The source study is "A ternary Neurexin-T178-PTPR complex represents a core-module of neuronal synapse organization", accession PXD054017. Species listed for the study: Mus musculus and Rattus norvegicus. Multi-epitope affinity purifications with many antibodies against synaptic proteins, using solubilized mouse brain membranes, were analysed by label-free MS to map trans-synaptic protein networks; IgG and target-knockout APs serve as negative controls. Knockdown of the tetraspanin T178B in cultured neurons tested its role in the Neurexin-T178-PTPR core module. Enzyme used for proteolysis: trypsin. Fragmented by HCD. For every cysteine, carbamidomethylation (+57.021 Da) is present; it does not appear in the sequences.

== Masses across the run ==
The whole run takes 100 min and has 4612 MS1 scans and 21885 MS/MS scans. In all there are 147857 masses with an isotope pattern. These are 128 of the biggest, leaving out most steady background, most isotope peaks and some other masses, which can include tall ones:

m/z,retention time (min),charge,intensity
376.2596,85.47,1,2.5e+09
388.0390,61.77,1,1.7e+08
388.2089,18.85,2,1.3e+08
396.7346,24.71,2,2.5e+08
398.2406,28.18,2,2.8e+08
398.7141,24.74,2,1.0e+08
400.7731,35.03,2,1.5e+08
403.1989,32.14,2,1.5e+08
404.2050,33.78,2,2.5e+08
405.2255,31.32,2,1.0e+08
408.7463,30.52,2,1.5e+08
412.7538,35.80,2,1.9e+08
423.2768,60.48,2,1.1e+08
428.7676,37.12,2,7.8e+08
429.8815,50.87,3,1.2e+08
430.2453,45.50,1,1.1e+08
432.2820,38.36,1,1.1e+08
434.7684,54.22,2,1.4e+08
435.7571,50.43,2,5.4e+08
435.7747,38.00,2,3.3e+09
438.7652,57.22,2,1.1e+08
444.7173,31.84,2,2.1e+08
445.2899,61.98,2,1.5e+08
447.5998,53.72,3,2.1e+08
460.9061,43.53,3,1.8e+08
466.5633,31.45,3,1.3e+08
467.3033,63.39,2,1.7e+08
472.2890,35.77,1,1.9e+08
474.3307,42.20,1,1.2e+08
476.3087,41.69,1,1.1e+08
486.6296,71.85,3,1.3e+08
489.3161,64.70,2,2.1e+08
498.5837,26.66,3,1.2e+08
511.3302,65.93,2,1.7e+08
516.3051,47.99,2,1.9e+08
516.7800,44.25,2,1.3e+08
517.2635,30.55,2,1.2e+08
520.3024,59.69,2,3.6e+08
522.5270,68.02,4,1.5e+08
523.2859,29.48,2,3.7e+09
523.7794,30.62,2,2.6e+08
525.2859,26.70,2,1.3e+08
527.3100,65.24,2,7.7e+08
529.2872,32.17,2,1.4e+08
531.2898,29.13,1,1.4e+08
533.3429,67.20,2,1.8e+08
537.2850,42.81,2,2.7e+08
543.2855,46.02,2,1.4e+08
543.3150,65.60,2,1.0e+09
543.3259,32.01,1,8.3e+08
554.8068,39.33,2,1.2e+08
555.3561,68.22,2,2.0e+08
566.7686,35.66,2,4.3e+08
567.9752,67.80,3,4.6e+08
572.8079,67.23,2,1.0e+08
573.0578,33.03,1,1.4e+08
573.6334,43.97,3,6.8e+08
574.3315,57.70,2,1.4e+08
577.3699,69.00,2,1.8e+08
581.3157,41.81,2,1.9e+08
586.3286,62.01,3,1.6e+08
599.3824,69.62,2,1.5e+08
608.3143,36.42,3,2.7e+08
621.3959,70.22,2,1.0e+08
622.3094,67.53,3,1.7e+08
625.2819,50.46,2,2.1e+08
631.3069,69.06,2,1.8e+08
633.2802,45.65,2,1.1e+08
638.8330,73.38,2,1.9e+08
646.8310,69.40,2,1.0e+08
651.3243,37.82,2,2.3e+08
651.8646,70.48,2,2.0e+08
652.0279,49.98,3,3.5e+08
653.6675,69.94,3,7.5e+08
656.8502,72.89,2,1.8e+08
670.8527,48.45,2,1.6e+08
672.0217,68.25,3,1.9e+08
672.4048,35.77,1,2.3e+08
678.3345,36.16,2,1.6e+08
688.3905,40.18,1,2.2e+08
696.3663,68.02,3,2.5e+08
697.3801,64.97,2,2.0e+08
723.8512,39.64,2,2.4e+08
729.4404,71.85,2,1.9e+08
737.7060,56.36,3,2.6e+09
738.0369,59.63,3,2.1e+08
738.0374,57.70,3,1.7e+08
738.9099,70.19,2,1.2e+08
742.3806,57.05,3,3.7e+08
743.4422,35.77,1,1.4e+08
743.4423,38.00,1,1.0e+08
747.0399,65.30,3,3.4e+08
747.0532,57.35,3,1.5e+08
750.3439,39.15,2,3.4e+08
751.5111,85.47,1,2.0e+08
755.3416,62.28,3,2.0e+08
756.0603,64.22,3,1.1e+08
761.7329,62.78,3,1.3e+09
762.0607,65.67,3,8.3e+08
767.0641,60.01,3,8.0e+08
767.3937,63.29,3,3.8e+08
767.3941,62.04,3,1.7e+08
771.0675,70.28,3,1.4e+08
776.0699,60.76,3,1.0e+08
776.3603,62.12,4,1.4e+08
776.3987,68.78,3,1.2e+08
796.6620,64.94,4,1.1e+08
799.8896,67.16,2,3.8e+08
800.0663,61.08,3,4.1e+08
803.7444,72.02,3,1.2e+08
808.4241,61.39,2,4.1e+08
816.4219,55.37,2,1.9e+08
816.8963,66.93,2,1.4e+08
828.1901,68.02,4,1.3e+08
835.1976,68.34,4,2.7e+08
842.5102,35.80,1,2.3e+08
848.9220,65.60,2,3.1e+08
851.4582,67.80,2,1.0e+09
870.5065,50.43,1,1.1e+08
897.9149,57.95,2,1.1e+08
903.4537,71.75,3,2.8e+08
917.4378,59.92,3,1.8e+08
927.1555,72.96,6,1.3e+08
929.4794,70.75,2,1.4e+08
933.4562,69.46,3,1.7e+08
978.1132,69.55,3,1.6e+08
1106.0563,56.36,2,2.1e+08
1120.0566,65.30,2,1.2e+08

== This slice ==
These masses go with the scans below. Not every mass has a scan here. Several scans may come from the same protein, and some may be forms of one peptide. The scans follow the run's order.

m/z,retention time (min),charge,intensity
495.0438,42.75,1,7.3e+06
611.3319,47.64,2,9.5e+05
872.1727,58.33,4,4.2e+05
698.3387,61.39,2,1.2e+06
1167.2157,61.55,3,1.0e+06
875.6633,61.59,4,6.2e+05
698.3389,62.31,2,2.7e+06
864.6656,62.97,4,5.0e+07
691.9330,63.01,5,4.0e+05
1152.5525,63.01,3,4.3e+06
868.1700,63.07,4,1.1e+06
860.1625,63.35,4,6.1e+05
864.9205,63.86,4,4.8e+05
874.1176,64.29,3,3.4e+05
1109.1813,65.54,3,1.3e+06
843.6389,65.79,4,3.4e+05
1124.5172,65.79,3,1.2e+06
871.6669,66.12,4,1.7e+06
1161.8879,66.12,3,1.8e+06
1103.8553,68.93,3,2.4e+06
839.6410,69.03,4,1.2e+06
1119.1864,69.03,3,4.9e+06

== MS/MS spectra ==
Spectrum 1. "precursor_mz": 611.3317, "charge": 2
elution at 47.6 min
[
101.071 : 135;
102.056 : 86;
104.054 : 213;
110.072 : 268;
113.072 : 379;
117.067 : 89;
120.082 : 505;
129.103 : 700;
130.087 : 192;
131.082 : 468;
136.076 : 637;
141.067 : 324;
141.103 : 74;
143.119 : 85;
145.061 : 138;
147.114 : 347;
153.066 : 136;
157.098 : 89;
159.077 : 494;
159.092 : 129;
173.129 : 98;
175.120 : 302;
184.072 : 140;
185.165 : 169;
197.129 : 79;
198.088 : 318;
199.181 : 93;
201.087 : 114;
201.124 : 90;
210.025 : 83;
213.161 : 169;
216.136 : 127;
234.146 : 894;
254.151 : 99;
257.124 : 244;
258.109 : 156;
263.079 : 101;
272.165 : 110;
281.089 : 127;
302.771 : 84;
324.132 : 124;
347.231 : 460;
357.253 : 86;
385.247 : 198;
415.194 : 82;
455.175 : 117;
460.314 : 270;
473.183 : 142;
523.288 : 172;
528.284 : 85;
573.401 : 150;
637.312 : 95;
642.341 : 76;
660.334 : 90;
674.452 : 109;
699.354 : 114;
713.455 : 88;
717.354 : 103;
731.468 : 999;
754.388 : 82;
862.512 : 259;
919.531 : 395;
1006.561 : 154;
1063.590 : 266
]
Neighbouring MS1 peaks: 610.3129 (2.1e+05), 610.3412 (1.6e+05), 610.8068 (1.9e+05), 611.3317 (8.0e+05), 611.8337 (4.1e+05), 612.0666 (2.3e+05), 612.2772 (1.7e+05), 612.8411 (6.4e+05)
Suggested sequence: GTGSGMGTLLISK
ID confidence: 99%
From: Tubulin beta-2B chain (Tubb2b, Q9CWF2, Mus musculus) (or a close relative)
Assignments:
  147.114 y1
  234.146 y2
  347.231 y3
  460.314 y4
  573.401 y5
  674.452 y6
  731.468 y7
  862.512 y8
  919.531 y9
  1006.561 y10
  1063.590 y11
  159.077 b2
  129.103 y1-H2O
  130.087 y1-NH3
  216.136 y2-H2O
  713.455 y7-H2O
  523.288 y11-H2O++
  141.067 b2-H2O
  198.088 b3-H2O
  473.183 b6-H2O
  131.082 a2
  117.067 int(GS-CO)
  145.061 int(GS)
  173.129 int(IS-CO)
  201.124 int(IS)
  385.247 int(GTLL)
  104.054 Imm-M

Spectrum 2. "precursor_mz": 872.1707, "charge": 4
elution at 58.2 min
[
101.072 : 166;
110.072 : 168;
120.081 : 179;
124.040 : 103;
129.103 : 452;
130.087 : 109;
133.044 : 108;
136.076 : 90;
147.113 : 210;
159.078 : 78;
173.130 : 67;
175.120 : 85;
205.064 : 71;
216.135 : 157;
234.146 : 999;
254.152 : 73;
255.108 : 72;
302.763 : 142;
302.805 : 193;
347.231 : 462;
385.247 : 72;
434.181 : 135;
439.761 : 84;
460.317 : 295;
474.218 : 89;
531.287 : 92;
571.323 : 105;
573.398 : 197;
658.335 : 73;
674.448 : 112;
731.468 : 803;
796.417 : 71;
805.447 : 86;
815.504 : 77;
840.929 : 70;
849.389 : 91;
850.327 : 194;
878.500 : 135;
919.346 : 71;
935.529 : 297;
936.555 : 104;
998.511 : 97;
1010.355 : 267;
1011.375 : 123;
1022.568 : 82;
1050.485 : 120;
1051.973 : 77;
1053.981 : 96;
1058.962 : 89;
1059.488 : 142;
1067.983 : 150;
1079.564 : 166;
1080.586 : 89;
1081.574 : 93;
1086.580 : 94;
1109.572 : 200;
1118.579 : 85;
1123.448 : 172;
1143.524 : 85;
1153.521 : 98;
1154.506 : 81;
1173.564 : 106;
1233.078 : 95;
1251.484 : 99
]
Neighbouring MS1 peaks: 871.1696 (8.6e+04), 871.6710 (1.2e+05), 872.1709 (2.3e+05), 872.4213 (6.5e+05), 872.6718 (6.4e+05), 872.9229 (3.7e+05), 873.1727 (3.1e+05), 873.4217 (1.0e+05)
Suggested sequence: no reliable match

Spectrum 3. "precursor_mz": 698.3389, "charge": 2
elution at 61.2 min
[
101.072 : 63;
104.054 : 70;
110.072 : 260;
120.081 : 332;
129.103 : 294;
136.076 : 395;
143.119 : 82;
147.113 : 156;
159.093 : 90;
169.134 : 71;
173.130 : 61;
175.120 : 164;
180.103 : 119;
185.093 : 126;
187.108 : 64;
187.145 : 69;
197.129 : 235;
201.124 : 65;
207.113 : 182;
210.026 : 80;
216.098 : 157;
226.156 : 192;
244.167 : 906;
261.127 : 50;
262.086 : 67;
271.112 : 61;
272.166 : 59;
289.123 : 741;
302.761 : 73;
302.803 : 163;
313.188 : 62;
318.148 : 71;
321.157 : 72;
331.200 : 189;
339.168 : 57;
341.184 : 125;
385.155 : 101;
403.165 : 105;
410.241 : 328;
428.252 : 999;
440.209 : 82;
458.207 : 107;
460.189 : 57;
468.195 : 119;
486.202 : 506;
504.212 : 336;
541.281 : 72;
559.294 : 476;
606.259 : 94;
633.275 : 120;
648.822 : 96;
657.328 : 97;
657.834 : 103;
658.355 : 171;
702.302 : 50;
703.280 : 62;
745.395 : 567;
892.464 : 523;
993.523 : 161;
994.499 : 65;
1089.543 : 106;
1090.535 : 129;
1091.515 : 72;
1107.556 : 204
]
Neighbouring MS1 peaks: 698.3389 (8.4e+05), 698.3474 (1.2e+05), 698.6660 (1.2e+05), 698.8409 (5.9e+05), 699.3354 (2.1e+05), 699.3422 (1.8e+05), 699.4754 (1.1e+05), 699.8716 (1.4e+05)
Suggested sequence: (fo)-IM(ox)NTFSVMPSPK
ID confidence: 90%
From: Tubulin beta-2B chain (Tubb2b, Q9CWF2, Mus musculus) (or a close relative)
Assignments:
  147.113 y1
  244.167 y2
  331.200 y3
  428.252 y4
  559.294 y5
  658.355 y6
  745.395 y7
  892.464 y8
  1107.556 y10
  289.123 b2
  403.165 b3
  504.212 b4
  129.103 y1-H2O
  226.156 y2-H2O
  313.188 y3-H2O
  410.241 y4-H2O
  541.281 y5-H2O
  1089.543 y10-H2O
  1090.535 y10-NH3
  271.112 b2-H2O
  339.168 b3-CH4SO
  385.155 b3-H2O
  486.202 b4-H2O
  633.275 b5-H2O
  261.127 a2
  185.093 int(PS)
  187.108 int(SV)
  216.098 int(NT)
  262.086 int(M(ox)N)
  318.148 int(SVM)
  104.054 Imm-M
  120.081 Imm-F

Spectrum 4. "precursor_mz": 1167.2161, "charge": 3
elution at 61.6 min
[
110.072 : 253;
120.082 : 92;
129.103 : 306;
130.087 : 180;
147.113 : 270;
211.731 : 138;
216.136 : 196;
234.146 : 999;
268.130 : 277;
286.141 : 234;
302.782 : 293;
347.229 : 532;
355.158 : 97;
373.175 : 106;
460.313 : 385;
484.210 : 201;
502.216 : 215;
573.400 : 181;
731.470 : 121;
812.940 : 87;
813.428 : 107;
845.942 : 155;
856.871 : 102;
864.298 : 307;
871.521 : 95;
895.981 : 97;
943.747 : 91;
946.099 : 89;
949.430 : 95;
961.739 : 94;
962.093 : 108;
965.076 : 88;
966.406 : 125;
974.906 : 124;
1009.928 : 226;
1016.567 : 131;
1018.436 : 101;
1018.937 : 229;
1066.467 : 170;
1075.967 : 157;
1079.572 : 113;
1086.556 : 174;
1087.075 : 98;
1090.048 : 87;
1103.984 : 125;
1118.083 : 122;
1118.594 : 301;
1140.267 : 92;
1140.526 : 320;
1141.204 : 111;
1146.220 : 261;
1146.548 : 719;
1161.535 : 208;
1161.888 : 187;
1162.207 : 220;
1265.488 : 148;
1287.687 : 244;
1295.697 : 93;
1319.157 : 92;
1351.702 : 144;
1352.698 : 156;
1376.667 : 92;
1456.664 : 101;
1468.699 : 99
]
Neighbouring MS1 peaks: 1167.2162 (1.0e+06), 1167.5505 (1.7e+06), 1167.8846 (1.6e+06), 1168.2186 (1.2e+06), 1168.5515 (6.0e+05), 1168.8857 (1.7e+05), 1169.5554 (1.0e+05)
Suggested sequence: (fo)-KESESCDCLQGFQLTHSLGGGTGSGM(ox)GTLLISK
ID confidence: 35%
From: Tubulin beta-2B chain (Tubb2b, Q9CWF2, Mus musculus) (or a close relative), if the peptide is right
Assignments:
  147.113 y1
  234.146 y2
  347.229 y3
  460.313 y4
  573.400 y5
  731.470 y7
  1079.572 y11
  1351.702 y15
  1118.083 y23++
  286.141 b2
  373.175 b3
  502.216 b4
  864.298 b7
  1265.488 b10
  974.906 b16++
  1018.436 b17++
  130.087 y1-NH3
  216.136 y2-H2O
  268.130 b2-H2O
  355.158 b3-H2O
  484.210 b4-H2O
  966.406 b16-NH3++
  1009.928 b17-NH3++
  1066.467 b18-NH3++
  129.103 a1
  1161.535 p-NH3+++
  110.072 Imm-H
  120.082 Imm-F
  1018.937 b17++ iso1
  1118.594 y23++ iso1
  1352.698 y15 iso1

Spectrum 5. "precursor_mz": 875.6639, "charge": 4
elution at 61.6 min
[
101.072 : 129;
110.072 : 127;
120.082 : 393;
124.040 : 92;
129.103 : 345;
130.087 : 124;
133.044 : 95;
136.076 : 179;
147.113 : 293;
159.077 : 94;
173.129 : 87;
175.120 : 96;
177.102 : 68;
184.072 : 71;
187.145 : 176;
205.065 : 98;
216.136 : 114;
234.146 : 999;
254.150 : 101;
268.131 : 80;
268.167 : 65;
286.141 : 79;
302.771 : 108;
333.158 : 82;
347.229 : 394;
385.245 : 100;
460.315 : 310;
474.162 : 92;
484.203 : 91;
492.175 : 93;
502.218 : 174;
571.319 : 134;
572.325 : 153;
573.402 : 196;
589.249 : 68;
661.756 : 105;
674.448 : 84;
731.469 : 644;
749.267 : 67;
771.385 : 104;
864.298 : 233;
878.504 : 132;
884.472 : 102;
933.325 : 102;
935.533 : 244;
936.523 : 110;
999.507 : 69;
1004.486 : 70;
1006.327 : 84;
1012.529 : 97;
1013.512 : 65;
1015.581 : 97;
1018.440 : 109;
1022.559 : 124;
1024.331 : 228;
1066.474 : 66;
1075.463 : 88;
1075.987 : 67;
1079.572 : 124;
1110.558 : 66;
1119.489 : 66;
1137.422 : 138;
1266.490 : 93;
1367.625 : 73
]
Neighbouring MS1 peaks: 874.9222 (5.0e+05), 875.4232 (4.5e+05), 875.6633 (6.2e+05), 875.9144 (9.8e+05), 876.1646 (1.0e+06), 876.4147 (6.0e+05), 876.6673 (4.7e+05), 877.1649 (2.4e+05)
Compared with scan 1, this peptide measures about 2277.98 Da heavier. Recurring here: scan 1's y1, y2, y3, y4, y5, y6 and y7.
Suggested sequence: (fo)-KESESCDCLQGFQLTHSLGGGTGSGM(ox)GTLLISK
ID confidence: 90%
From: Tubulin beta-2B chain (Tubb2b, Q9CWF2, Mus musculus) (or a close relative)
Assignments:
  147.113 y1
  234.146 y2
  347.229 y3
  460.315 y4
  573.402 y5
  674.448 y6
  731.469 y7
  878.504 y8
  935.533 y9
  1022.559 y10
  1079.572 y11
  286.141 b2
  502.218 b4
  589.249 b5
  864.298 b7
  1024.331 b8
  1137.422 b9
  661.756 b11++
  1018.440 b17++
  130.087 y1-NH3
  216.136 y2-H2O
  1015.581 y11-CH4SO
  268.131 b2-H2O
  484.203 b4-H2O
  1006.327 b8-H2O
  129.103 a1
  159.077 int(GT)
  205.065 int(GM(ox))
  333.158 int(QGF)
  385.245 int(GTLL)
  101.072 Imm-Q
  110.072 Imm-H
  120.082 Imm-F
  133.044 Imm-C(cam)

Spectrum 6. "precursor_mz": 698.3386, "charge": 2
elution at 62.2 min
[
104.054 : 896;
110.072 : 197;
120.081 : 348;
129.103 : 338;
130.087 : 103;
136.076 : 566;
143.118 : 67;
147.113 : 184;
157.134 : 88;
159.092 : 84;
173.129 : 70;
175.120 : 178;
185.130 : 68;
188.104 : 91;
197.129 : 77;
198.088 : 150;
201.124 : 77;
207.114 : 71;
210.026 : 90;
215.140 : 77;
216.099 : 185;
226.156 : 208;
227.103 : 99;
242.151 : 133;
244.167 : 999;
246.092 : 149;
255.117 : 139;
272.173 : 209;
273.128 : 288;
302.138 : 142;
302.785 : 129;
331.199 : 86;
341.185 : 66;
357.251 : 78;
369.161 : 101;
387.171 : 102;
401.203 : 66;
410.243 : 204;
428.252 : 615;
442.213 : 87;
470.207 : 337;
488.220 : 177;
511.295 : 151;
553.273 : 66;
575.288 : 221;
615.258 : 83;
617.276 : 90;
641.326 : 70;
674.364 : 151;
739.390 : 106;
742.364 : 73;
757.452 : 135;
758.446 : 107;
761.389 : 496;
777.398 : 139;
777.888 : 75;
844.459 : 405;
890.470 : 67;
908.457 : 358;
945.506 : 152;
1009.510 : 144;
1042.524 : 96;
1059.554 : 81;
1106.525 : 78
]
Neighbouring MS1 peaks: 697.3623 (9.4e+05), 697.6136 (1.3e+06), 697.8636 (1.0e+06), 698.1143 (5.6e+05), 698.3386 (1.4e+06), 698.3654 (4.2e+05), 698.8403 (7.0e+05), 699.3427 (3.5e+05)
Same precursor as scan 3. A modification may sit on another residue here, which would move the fragments between the two sites. Shared peaks include that scan's y1, y2, y3 and y4.
Suggested sequence: (fo)-IMNTFSVM(ox)PSPK
ID confidence: 90%
From: Tubulin beta-2B chain (Tubb2b, Q9CWF2, Mus musculus) (or a close relative)
Assignments:
  147.113 y1
  244.167 y2
  331.199 y3
  428.252 y4
  575.288 y5
  674.364 y6
  761.389 y7
  908.457 y8
  1009.510 y9
  273.128 b2
  387.171 b3
  488.220 b4
  129.103 y1-H2O
  130.087 y1-NH3
  226.156 y2-H2O
  410.243 y4-H2O
  844.459 y8-CH4SO
  945.506 y9-CH4SO
  1059.554 y10-CH4SO
  1106.525 y10-NH3
  553.273 y10-H2O++
  255.117 b2-H2O
  369.161 b3-H2O
  470.207 b4-H2O
  617.276 b5-H2O
  188.104 int(NT-CO)
  198.088 int(NT-H2O)
  216.099 int(NT)
  246.092 int(MN)
  104.054 Imm-M
  120.081 Imm-F

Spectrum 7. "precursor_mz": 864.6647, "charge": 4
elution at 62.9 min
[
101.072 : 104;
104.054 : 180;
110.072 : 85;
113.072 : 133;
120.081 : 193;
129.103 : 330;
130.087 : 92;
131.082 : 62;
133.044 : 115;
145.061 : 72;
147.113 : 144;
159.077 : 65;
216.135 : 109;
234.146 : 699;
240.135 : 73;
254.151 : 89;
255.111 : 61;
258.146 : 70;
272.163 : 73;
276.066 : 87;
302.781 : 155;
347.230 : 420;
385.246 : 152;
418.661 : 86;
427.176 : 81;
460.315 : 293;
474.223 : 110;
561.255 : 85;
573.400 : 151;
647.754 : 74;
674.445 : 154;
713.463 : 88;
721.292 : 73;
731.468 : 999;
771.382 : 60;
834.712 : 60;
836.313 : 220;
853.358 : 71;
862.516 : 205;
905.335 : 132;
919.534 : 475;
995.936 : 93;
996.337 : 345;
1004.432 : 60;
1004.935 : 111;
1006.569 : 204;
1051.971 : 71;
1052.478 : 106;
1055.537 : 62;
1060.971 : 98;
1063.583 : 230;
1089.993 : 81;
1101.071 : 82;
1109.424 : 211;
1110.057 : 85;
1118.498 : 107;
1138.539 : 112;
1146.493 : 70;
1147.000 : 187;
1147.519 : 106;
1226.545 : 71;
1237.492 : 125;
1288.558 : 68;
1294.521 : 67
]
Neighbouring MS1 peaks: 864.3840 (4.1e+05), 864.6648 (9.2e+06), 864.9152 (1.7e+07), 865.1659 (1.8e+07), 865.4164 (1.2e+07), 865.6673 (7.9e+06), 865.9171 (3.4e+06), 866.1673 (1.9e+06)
Compared with scan 1, this peptide measures about 2233.98 Da heavier. Recurring here: scan 1's y4, y5, y6, y7, y8, y9, y10 and y11.
Suggested sequence: KESESCDCLQGFQLTHSLGGGTGSGMGTLLISK
ID confidence: 99%
From: Tubulin beta-2B chain (Tubb2b, Q9CWF2, Mus musculus) (or a close relative)
Assignments:
  147.113 y1
  234.146 y2
  347.230 y3
  460.315 y4
  573.400 y5
  674.445 y6
  731.468 y7
  862.516 y8
  919.534 y9
  1006.569 y10
  1063.583 y11
  258.146 b2
  474.223 b4
  561.255 b5
  721.292 b6
  836.313 b7
  418.661 b7++
  996.337 b8
  1109.424 b9
  1237.492 b10
  1294.521 b11
  647.754 b11++
  1004.432 b17++
  1060.971 b18++
  1146.493 b21++
  129.103 y1-H2O
  130.087 y1-NH3
  216.135 y2-H2O
  713.463 y7-H2O
  1101.071 y23-H2O++
  240.135 b2-H2O
  995.936 b17-NH3++
  1051.971 b18-H2O++
  1052.478 b18-NH3++
  1288.558 b25-H2O++
  131.082 int(GT-CO)
  145.061 int(GS)
  159.077 int(GT)
  254.151 int(GTL-H2O)
  272.163 int(GTL)
  276.066 int(CD)
  385.246 int(GTLL)
  101.072 Imm-Q
  104.054 Imm-M
  110.072 Imm-H
  120.081 Imm-F
  133.044 Imm-C(cam)
  1004.935 b17++ iso1
  1147.000 b21++ iso1

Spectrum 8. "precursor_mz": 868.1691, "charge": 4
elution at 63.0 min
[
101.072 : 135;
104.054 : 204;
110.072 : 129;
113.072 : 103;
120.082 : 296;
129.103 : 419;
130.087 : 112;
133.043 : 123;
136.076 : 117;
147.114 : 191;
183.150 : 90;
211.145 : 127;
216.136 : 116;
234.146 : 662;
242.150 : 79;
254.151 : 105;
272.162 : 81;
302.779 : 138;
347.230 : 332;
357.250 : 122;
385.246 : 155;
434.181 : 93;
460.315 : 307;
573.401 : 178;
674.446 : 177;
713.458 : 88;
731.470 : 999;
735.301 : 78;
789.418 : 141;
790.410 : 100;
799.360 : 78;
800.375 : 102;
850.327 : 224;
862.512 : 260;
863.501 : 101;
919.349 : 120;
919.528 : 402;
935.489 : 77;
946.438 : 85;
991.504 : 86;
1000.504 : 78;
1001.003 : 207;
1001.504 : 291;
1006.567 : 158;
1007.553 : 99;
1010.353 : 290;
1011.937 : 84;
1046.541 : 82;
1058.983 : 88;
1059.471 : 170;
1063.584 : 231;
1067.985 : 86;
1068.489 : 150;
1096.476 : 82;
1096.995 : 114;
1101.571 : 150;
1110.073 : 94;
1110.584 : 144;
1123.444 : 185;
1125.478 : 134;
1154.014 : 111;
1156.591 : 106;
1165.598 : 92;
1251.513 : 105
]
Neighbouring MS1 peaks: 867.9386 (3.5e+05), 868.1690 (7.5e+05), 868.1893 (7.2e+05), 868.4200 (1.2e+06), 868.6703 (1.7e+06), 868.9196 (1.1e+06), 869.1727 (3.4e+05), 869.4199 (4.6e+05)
Against scan 7, this peptide measures about 14.02 Da heavier. Shared peaks include scan 7's y4, y5, y6, y7, y8, y9, y10 and y11. Shifted by that mass: that scan's b2 to 272.162, b6 to 735.301, b7 to 850.327, b8 to 1010.353, b9 to 1123.444.
Suggested sequence: KE(me)SESCDCLQGFQLTHSLGGGTGSGMGTLLISK
ID confidence: 85%
From: Tubulin beta-2B chain (Tubb2b, Q9CWF2, Mus musculus) (or a close relative)
Assignments:
  147.114 y1
  234.146 y2
  347.230 y3
  460.315 y4
  573.401 y5
  674.446 y6
  731.470 y7
  862.512 y8
  919.528 y9
  1006.567 y10
  1063.584 y11
  1110.073 y23++
  800.375 y31++++
  272.162 b2
  735.301 b6
  850.327 b7
  1010.353 b8
  1123.444 b9
  1251.513 b10
  1067.985 b18++
  129.103 y1-H2O
  130.087 y1-NH3
  216.136 y2-H2O
  713.458 y7-H2O
  935.489 y20-NH3++
  1101.571 y23-NH3++
  1165.598 y24-NH3++
  254.151 b2-H2O
  1058.983 b18-H2O++
  1059.471 b18-NH3++
  242.150 int(LQ)
  385.246 int(GTLL)
  101.072 Imm-Q
  104.054 Imm-M
  110.072 Imm-H
  120.082 Imm-F
  133.043 Imm-C(cam)
  1068.489 b18++ iso1
  1110.584 y23++ iso1

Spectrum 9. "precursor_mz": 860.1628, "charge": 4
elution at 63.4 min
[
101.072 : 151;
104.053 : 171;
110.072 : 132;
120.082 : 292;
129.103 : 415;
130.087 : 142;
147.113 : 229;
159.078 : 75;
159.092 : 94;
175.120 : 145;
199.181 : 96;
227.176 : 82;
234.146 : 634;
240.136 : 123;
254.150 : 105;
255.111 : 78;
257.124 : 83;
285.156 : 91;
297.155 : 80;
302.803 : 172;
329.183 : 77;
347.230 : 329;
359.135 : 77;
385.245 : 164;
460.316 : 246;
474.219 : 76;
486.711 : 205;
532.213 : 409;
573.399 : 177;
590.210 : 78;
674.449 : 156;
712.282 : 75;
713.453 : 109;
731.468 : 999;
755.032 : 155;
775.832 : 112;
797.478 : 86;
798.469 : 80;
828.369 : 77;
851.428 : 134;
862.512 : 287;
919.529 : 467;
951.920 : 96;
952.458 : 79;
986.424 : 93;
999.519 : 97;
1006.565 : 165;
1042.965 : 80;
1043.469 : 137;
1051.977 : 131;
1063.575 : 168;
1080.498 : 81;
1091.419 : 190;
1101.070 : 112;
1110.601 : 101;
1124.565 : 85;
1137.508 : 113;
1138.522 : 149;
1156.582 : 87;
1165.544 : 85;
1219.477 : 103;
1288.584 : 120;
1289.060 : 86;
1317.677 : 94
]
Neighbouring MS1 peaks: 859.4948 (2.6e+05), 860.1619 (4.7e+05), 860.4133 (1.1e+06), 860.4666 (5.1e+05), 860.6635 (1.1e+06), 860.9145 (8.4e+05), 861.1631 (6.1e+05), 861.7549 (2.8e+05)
Suggested sequence: KESESCD(-h2o)CLQGFQLTHSLGGGTGSGMGTLLISK
ID confidence: 45%
Runners-up: KESES(-h2o)CDCLQGFQLTHSLGGGTGSGMGTLLISK - 25%; KE(-h2o)SESCDCLQGFQLTHSLGGGTGSGMGTLLISK - 10%
From: Tubulin beta-2B chain (Tubb2b, Q9CWF2, Mus musculus) (or a close relative), if the peptide is right
Assignments (top candidate):
  147.113 y1
  234.146 y2
  347.230 y3
  460.316 y4
  573.399 y5
  674.449 y6
  731.468 y7
  862.512 y8
  919.529 y9
  1006.565 y10
  1063.575 y11
  474.219 b4
  1091.419 b9
  1219.477 b10
  712.282 b12++
  951.920 b16++
  1051.977 b18++
  1137.508 b21++
  129.103 y1-H2O
  130.087 y1-NH3
  713.453 y7-H2O
  1317.677 y15-H2O
  999.519 y21-NH3++
  1101.070 y23-H2O++
  240.136 b2-H2O
  986.424 b17-H2O++
  1042.965 b18-H2O++
  1043.469 b18-NH3++
  159.078 int(GT)
  199.181 int(LL-CO)
  227.176 int(LL)
  285.156 int(LGGG)
  385.245 int(GTLL)
  101.072 Imm-Q
  104.053 Imm-M
  110.072 Imm-H
  120.082 Imm-F

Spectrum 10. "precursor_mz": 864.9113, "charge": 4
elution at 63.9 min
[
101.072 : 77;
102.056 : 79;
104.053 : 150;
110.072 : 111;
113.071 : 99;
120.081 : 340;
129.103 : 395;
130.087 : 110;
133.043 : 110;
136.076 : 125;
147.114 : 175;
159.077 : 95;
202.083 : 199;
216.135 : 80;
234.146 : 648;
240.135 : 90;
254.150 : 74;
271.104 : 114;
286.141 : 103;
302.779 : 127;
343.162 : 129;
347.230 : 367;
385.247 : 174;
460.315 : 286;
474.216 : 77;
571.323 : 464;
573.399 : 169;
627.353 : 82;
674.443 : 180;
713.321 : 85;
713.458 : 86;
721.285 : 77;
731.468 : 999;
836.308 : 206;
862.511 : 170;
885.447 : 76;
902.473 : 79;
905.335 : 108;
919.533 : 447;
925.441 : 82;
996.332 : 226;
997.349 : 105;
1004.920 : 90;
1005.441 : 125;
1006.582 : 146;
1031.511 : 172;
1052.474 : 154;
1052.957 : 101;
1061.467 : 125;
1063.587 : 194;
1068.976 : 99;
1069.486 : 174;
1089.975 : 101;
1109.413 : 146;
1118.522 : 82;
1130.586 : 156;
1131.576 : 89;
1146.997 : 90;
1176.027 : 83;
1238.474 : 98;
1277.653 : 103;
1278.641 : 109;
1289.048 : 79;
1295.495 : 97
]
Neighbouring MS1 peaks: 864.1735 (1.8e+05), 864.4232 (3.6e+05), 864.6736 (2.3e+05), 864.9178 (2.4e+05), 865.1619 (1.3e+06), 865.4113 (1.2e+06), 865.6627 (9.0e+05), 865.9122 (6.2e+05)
Compared with scan 7, the neutral mass is about 0.99 Da heavier. Shared peaks include that scan's y3, y4, y5, y6, y7, y8, y9 and y11. Shifted by that mass, divided by the ion's charge: scan 7's b10 to 1238.474, b11 to 1295.495, b17++ to 1004.920, b18++ to 1061.467, b21++ to 1146.997.
Suggested sequence: KESESCDCLQ(deam)GFQLTHSLGGGTGSGMGTLLISK
ID confidence: 98%
From: Tubulin beta-2B chain (Tubb2b, Q9CWF2, Mus musculus) (or a close relative)
Assignments:
  147.114 y1
  234.146 y2
  347.230 y3
  460.315 y4
  573.399 y5
  674.443 y6
  731.468 y7
  862.511 y8
  919.533 y9
  1063.587 y11
  474.216 b4
  721.285 b6
  836.308 b7
  996.332 b8
  1238.474 b10
  1295.495 b11
  1004.920 b17++
  1061.467 b18++
  1089.975 b19++
  1146.997 b21++
  129.103 y1-H2O
  130.087 y1-NH3
  216.135 y2-H2O
  713.458 y7-H2O
  240.135 b2-H2O
  1052.474 b18-H2O++
  1052.957 b18-NH3++
  1289.048 b25-H2O++
  159.077 int(GT)
  202.083 int(GSG)
  385.247 int(GTLL)
  101.072 Imm-Q
  102.056 Imm-E
  104.053 Imm-M
  110.072 Imm-H
  120.081 Imm-F
  133.043 Imm-C(cam)

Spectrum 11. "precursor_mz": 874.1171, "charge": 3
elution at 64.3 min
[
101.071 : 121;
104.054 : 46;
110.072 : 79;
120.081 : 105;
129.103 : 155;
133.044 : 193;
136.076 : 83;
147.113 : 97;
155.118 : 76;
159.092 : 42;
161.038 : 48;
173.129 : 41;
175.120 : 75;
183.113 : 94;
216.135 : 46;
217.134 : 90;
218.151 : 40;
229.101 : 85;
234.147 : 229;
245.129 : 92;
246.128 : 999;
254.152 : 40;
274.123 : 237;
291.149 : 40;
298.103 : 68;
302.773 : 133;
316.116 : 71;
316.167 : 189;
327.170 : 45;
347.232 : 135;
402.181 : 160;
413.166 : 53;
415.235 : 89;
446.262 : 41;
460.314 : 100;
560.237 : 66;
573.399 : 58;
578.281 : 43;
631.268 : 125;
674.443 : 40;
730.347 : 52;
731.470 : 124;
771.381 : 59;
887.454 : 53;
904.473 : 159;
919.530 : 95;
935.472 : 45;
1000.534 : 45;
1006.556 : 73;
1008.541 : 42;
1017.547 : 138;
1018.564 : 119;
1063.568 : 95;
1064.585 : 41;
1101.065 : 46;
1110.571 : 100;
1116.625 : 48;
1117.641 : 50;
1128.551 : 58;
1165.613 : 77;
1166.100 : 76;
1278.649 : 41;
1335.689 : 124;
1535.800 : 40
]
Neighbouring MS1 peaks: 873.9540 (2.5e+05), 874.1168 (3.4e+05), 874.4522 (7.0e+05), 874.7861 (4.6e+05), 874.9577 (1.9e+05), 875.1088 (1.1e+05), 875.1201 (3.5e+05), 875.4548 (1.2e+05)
Compared with scan 7, the neutral mass is about 835.30 Da lighter. The peaks in common include scan 7's y3, y4, y5, y6, y7, y9, y10 and y11. Shifted by that mass: scan 7's b9 to 274.123 (b2 here), b10 to 402.181 (b3 here).
Suggested sequence: CLQGFQLTHSLGGGTGSGMGTLLISK
ID confidence: 99%
From: Tubulin beta-2B chain (Tubb2b, Q9CWF2, Mus musculus) (or a close relative)
Assignments:
  147.113 y1
  234.147 y2
  347.232 y3
  460.314 y4
  573.399 y5
  674.443 y6
  731.470 y7
  919.530 y9
  1006.556 y10
  1063.568 y11
  1278.649 y14
  1335.689 y15
  1535.800 y17
  887.454 y19++
  274.123 b2
  402.181 b3
  129.103 y1-H2O
  216.135 y2-H2O
  935.472 y20-NH3++
  1101.065 y23-H2O++
  1165.613 y24-NH3++
  1128.551 b23-H2O++
  133.044 a1
  246.128 a2
  101.071 Imm-Q
  104.054 Imm-M
  110.072 Imm-H
  120.081 Imm-F

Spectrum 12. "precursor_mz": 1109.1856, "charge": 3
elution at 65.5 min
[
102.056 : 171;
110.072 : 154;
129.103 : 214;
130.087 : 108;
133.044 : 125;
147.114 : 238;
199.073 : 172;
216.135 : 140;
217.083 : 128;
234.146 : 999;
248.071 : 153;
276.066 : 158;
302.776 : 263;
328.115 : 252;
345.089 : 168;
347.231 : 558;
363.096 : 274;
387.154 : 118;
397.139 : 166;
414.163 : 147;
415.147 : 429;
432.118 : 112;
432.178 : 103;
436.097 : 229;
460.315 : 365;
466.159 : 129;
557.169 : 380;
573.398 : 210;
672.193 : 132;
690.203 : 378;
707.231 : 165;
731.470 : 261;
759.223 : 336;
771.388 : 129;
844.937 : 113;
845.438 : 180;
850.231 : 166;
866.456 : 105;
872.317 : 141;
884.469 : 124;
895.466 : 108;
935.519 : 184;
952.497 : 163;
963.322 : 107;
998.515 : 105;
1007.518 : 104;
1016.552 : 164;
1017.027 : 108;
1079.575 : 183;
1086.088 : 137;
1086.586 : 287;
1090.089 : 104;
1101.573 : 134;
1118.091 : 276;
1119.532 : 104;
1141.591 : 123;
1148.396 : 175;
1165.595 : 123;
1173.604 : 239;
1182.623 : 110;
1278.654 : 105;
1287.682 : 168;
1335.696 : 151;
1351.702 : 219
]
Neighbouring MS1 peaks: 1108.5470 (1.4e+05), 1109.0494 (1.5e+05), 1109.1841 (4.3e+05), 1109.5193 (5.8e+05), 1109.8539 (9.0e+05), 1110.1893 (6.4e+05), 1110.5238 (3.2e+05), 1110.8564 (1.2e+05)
Suggested sequence: ESES(-h2o)CDCLQGFQLTHSLGGGTGSGM(ox)GTLLISK
ID confidence: 50%
Runners-up: ESE(-h2o)SCDCLQGFQLTHSLGGGTGSGM(ox)GTLLISK - 20%; ESESCD(-h2o)CLQGFQLTHSLGGGTGSGM(ox)GTLLISK - 15%
From: Tubulin beta-2B chain (Tubb2b, Q9CWF2, Mus musculus) (or a close relative)
Assignments (top candidate):
  147.114 y1
  234.146 y2
  347.231 y3
  460.315 y4
  573.398 y5
  731.470 y7
  935.519 y9
  1079.575 y11
  1351.702 y15
  844.937 y18++
  895.466 y19++
  1118.091 y23++
  217.083 b2
  415.147 b4
  690.203 b6
  850.231 b7
  963.322 b8
  1148.396 b10
  129.103 y1-H2O
  130.087 y1-NH3
  216.135 y2-H2O
  1007.518 y21-NH3++
  1173.604 y24-NH3++
  199.073 b2-H2O
  328.115 b3-H2O
  397.139 b4-H2O
  557.169 b5-H2O
  672.193 b6-H2O
  102.056 a1
  387.154 a4
  248.071 int(CD-CO)
  276.066 int(CD)
  345.089 int(S(-h2o)CD)
  436.097 int(CDC)
  110.072 Imm-H
  133.044 Imm-C(cam)
  845.438 y18++ iso1

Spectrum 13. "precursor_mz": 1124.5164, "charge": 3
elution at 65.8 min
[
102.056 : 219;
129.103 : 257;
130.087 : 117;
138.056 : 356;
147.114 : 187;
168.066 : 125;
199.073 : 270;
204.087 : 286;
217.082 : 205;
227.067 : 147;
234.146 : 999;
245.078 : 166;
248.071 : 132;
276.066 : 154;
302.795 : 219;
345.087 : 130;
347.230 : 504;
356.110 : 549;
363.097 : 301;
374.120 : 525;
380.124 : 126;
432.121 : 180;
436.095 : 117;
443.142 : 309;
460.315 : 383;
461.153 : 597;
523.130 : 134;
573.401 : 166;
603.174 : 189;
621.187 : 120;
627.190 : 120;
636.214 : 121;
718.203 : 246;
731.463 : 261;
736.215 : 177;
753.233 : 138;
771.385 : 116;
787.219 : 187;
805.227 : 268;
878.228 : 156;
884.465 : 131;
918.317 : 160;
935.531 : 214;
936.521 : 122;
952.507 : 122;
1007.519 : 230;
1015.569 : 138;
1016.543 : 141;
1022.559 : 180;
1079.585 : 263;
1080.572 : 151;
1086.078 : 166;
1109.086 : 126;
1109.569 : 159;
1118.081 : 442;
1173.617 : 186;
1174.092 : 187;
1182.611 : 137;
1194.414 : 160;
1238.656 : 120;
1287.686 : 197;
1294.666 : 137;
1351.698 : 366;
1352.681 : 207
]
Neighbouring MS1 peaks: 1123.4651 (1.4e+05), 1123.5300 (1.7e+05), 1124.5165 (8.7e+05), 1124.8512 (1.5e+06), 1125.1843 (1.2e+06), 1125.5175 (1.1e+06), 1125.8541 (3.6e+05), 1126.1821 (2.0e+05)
Relative to scan 5, the neutral mass is about 128.10 Da lighter. Shared peaks include scan 5's y2, y3, y4, y5, y7, y9, y10 and y11. Moved by the same mass: that scan's b4 to 374.120 (b3 here), b5 to 461.153 (b4 here), b7 to 736.215 (b6 here).
Suggested sequence: (fo)-ESESCDCLQGFQLTHSLGGGTGSGM(ox)GTLLISK
ID confidence: 90%
From: Tubulin beta-2B chain (Tubb2b, Q9CWF2, Mus musculus) (or a close relative)
Assignments:
  147.114 y1
  234.146 y2
  347.230 y3
  460.315 y4
  573.401 y5
  731.463 y7
  935.531 y9
  1022.559 y10
  1079.585 y11
  1294.666 y14
  1351.698 y15
  1118.081 y23++
  1238.656 y25++
  245.078 b2
  374.120 b3
  461.153 b4
  621.187 b5
  736.215 b6
  1194.414 b10
  129.103 y1-H2O
  130.087 y1-NH3
  1007.519 y21-NH3++
  1080.572 y22-H2O++
  1086.078 y23-CH4SO++
  1109.086 y23-H2O++
  1109.569 y23-NH3++
  227.067 b2-H2O
  356.110 b3-H2O
  443.142 b4-H2O
  603.174 b5-H2O
  718.203 b6-H2O
  878.228 b7-H2O
  217.082 a2
  248.071 int(SC)
  276.066 int(CD)
  345.087 int(SCD-H2O)
  363.097 int(SCD)
  436.095 int(CDC)
  523.130 int(SCDC)
  102.056 Imm-E

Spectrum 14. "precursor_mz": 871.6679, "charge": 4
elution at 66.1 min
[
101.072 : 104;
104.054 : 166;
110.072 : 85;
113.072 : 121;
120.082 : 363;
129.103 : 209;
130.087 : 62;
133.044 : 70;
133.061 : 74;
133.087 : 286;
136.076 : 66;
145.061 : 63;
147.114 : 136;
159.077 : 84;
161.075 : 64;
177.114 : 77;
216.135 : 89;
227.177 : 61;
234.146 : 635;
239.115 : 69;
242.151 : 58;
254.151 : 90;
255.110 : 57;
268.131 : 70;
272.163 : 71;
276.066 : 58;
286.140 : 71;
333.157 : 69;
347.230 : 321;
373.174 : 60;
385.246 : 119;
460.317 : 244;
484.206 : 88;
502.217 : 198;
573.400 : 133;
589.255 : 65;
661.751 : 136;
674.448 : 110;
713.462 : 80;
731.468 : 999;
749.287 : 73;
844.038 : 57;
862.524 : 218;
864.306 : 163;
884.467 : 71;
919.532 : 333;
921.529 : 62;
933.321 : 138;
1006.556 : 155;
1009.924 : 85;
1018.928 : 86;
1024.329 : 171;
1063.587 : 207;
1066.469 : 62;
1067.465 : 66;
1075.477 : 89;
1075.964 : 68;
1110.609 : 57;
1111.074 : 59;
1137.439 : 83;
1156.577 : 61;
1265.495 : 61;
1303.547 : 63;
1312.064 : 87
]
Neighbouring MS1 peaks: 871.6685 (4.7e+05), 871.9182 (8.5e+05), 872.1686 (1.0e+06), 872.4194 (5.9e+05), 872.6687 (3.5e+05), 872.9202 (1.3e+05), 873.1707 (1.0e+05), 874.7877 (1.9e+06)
Against scan 5, the neutral mass is about 15.98 Da lighter. Shared peaks include that scan's b11++, y1, y2, y3, y4, y5, y6 and y7. Shifted by that mass: that scan's y9 to 919.532, y10 to 1006.556, y11 to 1063.587.
Suggested sequence: (fo)-KESESCDCLQGFQLTHSLGGGTGSGMGTLLISK
ID confidence: 90%
From: Tubulin beta-2B chain (Tubb2b, Q9CWF2, Mus musculus) (or a close relative)
Assignments:
  147.114 y1
  234.146 y2
  347.230 y3
  460.317 y4
  573.400 y5
  674.448 y6
  731.468 y7
  919.532 y9
  1006.556 y10
  1063.587 y11
  286.140 b2
  373.174 b3
  502.217 b4
  589.255 b5
  749.287 b6
  864.306 b7
  1024.329 b8
  1137.439 b9
  1265.495 b10
  661.751 b11++
  130.087 y1-NH3
  216.135 y2-H2O
  713.462 y7-H2O
  268.131 b2-H2O
  484.206 b4-H2O
  1009.924 b17-NH3++
  1066.469 b18-NH3++
  129.103 a1
  145.061 int(GS)
  159.077 int(GT)
  227.177 int(LL)
  239.115 int(TH)
  242.151 int(LQ)
  254.151 int(GTL-H2O)
  272.163 int(GTL)
  276.066 int(CD)
  333.157 int(QGF)
  385.246 int(GTLL)
  101.072 Imm-Q
  104.054 Imm-M
  110.072 Imm-H
  120.082 Imm-F
  133.044 Imm-C(cam)

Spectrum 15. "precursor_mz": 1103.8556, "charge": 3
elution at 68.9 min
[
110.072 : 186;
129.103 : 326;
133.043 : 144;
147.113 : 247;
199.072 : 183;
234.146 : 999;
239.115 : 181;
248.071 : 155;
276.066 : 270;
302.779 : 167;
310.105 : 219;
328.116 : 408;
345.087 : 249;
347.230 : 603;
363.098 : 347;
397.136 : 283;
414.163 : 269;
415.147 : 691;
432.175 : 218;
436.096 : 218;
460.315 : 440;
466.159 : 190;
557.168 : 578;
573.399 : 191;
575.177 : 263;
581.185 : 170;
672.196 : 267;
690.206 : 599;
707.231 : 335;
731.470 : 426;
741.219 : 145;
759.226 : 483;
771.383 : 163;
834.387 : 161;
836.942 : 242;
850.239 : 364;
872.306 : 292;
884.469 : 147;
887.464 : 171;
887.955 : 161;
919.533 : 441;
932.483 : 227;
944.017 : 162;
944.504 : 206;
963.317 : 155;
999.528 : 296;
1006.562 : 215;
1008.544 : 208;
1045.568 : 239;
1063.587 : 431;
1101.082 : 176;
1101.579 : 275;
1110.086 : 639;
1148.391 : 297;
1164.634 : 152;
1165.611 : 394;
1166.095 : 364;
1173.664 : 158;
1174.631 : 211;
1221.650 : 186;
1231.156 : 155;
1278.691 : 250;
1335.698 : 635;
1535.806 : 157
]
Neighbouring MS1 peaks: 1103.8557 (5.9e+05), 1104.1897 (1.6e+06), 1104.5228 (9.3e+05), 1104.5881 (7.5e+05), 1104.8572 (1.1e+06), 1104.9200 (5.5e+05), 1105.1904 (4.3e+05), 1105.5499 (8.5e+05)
Suggested sequence: (pyro)-ESESCDCLQGFQLTHSLGGGTGSGMGTLLISK
ID confidence: 40%
From: Tubulin beta-2B chain (Tubb2b, Q9CWF2, Mus musculus) (or a close relative), if the peptide is right
Assignments:
  147.113 y1
  234.146 y2
  347.230 y3
  460.315 y4
  573.399 y5
  731.470 y7
  919.533 y9
  1006.562 y10
  1063.587 y11
  1164.634 y12
  1221.650 y13
  1335.698 y15
  1535.806 y17
  836.942 y18++
  887.464 y19++
  1110.086 y23++
  199.072 b2
  328.116 b3
  415.147 b4
  575.177 b5
  690.206 b6
  850.239 b7
  963.317 b8
  129.103 y1-H2O
  1045.568 y11-H2O
  999.528 y21-NH3++
  1101.082 y23-H2O++
  1101.579 y23-NH3++
  310.105 b3-H2O
  397.136 b4-H2O
  557.168 b5-H2O
  672.196 b6-H2O
  239.115 int(TH)
  248.071 int(SC)
  276.066 int(CD)
  345.087 int(SCD-H2O)
  363.098 int(SCD)
  436.096 int(CDC)
  110.072 Imm-H
  133.043 Imm-C(cam)

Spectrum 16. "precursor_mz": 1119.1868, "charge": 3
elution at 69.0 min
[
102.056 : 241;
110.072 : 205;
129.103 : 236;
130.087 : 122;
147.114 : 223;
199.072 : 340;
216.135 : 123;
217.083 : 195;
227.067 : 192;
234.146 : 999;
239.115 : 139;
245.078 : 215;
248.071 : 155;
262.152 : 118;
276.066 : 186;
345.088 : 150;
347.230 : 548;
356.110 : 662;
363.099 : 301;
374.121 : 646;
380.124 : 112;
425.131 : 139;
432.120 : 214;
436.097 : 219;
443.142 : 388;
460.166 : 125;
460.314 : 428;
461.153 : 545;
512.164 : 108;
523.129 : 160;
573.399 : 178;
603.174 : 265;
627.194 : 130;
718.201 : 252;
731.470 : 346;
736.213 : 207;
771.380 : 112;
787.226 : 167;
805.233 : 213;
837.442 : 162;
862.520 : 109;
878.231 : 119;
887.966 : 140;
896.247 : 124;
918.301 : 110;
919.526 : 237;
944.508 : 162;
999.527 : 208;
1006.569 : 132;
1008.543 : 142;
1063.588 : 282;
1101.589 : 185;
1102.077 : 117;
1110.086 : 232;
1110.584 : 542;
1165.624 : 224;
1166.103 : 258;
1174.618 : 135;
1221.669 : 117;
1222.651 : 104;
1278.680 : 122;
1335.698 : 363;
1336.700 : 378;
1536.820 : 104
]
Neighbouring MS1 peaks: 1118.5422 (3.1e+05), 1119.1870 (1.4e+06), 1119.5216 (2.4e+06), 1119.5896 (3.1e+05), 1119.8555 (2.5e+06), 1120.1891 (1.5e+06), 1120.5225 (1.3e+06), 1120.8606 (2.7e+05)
Against scan 13, the neutral mass is about 15.99 Da lighter. The peaks in common include scan 13's b4, b6, y1, y2, y3, y4, y5 and y7. Moved by the same mass: scan 13's y9 to 919.526, y10 to 1006.569, y11 to 1063.588, y14 to 1278.680, y15 to 1335.698.
Suggested sequence: (fo)-ESESCDCLQGFQLTHSLGGGTGSGMGTLLISK
ID confidence: 90%
From: Tubulin beta-2B chain (Tubb2b, Q9CWF2, Mus musculus) (or a close relative)
Assignments:
  147.114 y1
  234.146 y2
  347.230 y3
  460.314 y4
  573.399 y5
  731.470 y7
  919.526 y9
  1006.569 y10
  1063.588 y11
  1278.680 y14
  1335.698 y15
  1110.086 y23++
  245.078 b2
  374.121 b3
  461.153 b4
  736.213 b6
  896.247 b7
  129.103 y1-H2O
  130.087 y1-NH3
  216.135 y2-H2O
  999.527 y21-NH3++
  227.067 b2-H2O
  356.110 b3-H2O
  443.142 b4-H2O
  603.174 b5-H2O
  718.201 b6-H2O
  878.231 b7-H2O
  217.083 a2
  239.115 int(TH)
  248.071 int(SC)
  276.066 int(CD)
  345.088 int(SCD-H2O)
  363.099 int(SCD)
  436.097 int(CDC)
  523.129 int(SCDC)
  102.056 Imm-E
  110.072 Imm-H
  1110.584 y23++ iso1
  1336.700 y15 iso1

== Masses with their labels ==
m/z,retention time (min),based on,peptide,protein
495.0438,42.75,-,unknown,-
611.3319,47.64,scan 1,GTGSGMGTLLISK,Tubb2b (or a close relative)
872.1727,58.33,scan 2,unknown,-
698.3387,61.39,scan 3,(fo)-IM(ox)NTFSVMPSPK,Tubb2b (or a close relative)
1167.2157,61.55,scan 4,(fo)-KESESCDCLQGFQLTHSLGGGTGSGM(ox)GTLLISK (only a guess),"Tubb2b (or a close relative), if the peptide is right"
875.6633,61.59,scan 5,(fo)-KESESCDCLQGFQLTHSLGGGTGSGM(ox)GTLLISK,Tubb2b (or a close relative)
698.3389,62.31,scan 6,(fo)-IMNTFSVM(ox)PSPK,Tubb2b (or a close relative)
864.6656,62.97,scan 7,KESESCDCLQGFQLTHSLGGGTGSGMGTLLISK,Tubb2b (or a close relative)
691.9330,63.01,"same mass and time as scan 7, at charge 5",KESESCDCLQGFQLTHSLGGGTGSGMGTLLISK,Tubb2b (or a close relative)
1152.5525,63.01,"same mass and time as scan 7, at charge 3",KESESCDCLQGFQLTHSLGGGTGSGMGTLLISK,Tubb2b (or a close relative)
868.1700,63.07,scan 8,KE(me)SESCDCLQGFQLTHSLGGGTGSGMGTLLISK,Tubb2b (or a close relative)
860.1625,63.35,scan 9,KESESCD(-h2o)CLQGFQLTHSLGGGTGSGMGTLLISK (only a guess),"Tubb2b (or a close relative), if the peptide is right"
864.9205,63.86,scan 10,KESESCDCLQ(deam)GFQLTHSLGGGTGSGMGTLLISK,Tubb2b (or a close relative)
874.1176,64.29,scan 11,CLQGFQLTHSLGGGTGSGMGTLLISK,Tubb2b (or a close relative)
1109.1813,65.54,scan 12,ESES(-h2o)CDCLQGFQLTHSLGGGTGSGM(ox)GTLLISK (site uncertain),Tubb2b (or a close relative)
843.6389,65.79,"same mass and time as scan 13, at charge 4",(fo)-ESESCDCLQGFQLTHSLGGGTGSGM(ox)GTLLISK,Tubb2b (or a close relative)
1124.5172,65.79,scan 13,(fo)-ESESCDCLQGFQLTHSLGGGTGSGM(ox)GTLLISK,Tubb2b (or a close relative)
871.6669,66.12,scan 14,(fo)-KESESCDCLQGFQLTHSLGGGTGSGMGTLLISK,Tubb2b (or a close relative)
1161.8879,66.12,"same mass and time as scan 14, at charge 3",(fo)-KESESCDCLQGFQLTHSLGGGTGSGMGTLLISK,Tubb2b (or a close relative)
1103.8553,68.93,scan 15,(pyro)-ESESCDCLQGFQLTHSLGGGTGSGMGTLLISK (only a guess),"Tubb2b (or a close relative), if the peptide is right"
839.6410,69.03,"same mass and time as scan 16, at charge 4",(fo)-ESESCDCLQGFQLTHSLGGGTGSGMGTLLISK,Tubb2b (or a close relative)
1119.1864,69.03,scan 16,(fo)-ESESCDCLQGFQLTHSLGGGTGSGMGTLLISK,Tubb2b (or a close relative)

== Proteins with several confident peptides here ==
- Scans 1, 3, 5, 6, 7, 8, 10, 11, 12, 13, 14 and 16: 5 peptides of Tubulin beta-2B chain (Tubb2b, Q9CWF2, Mus musculus). These scans cover residues 122-154 and 163-174 of its 445 residues. Each could also come from a close relative. Scans 4, 9 and 15 may belong here too.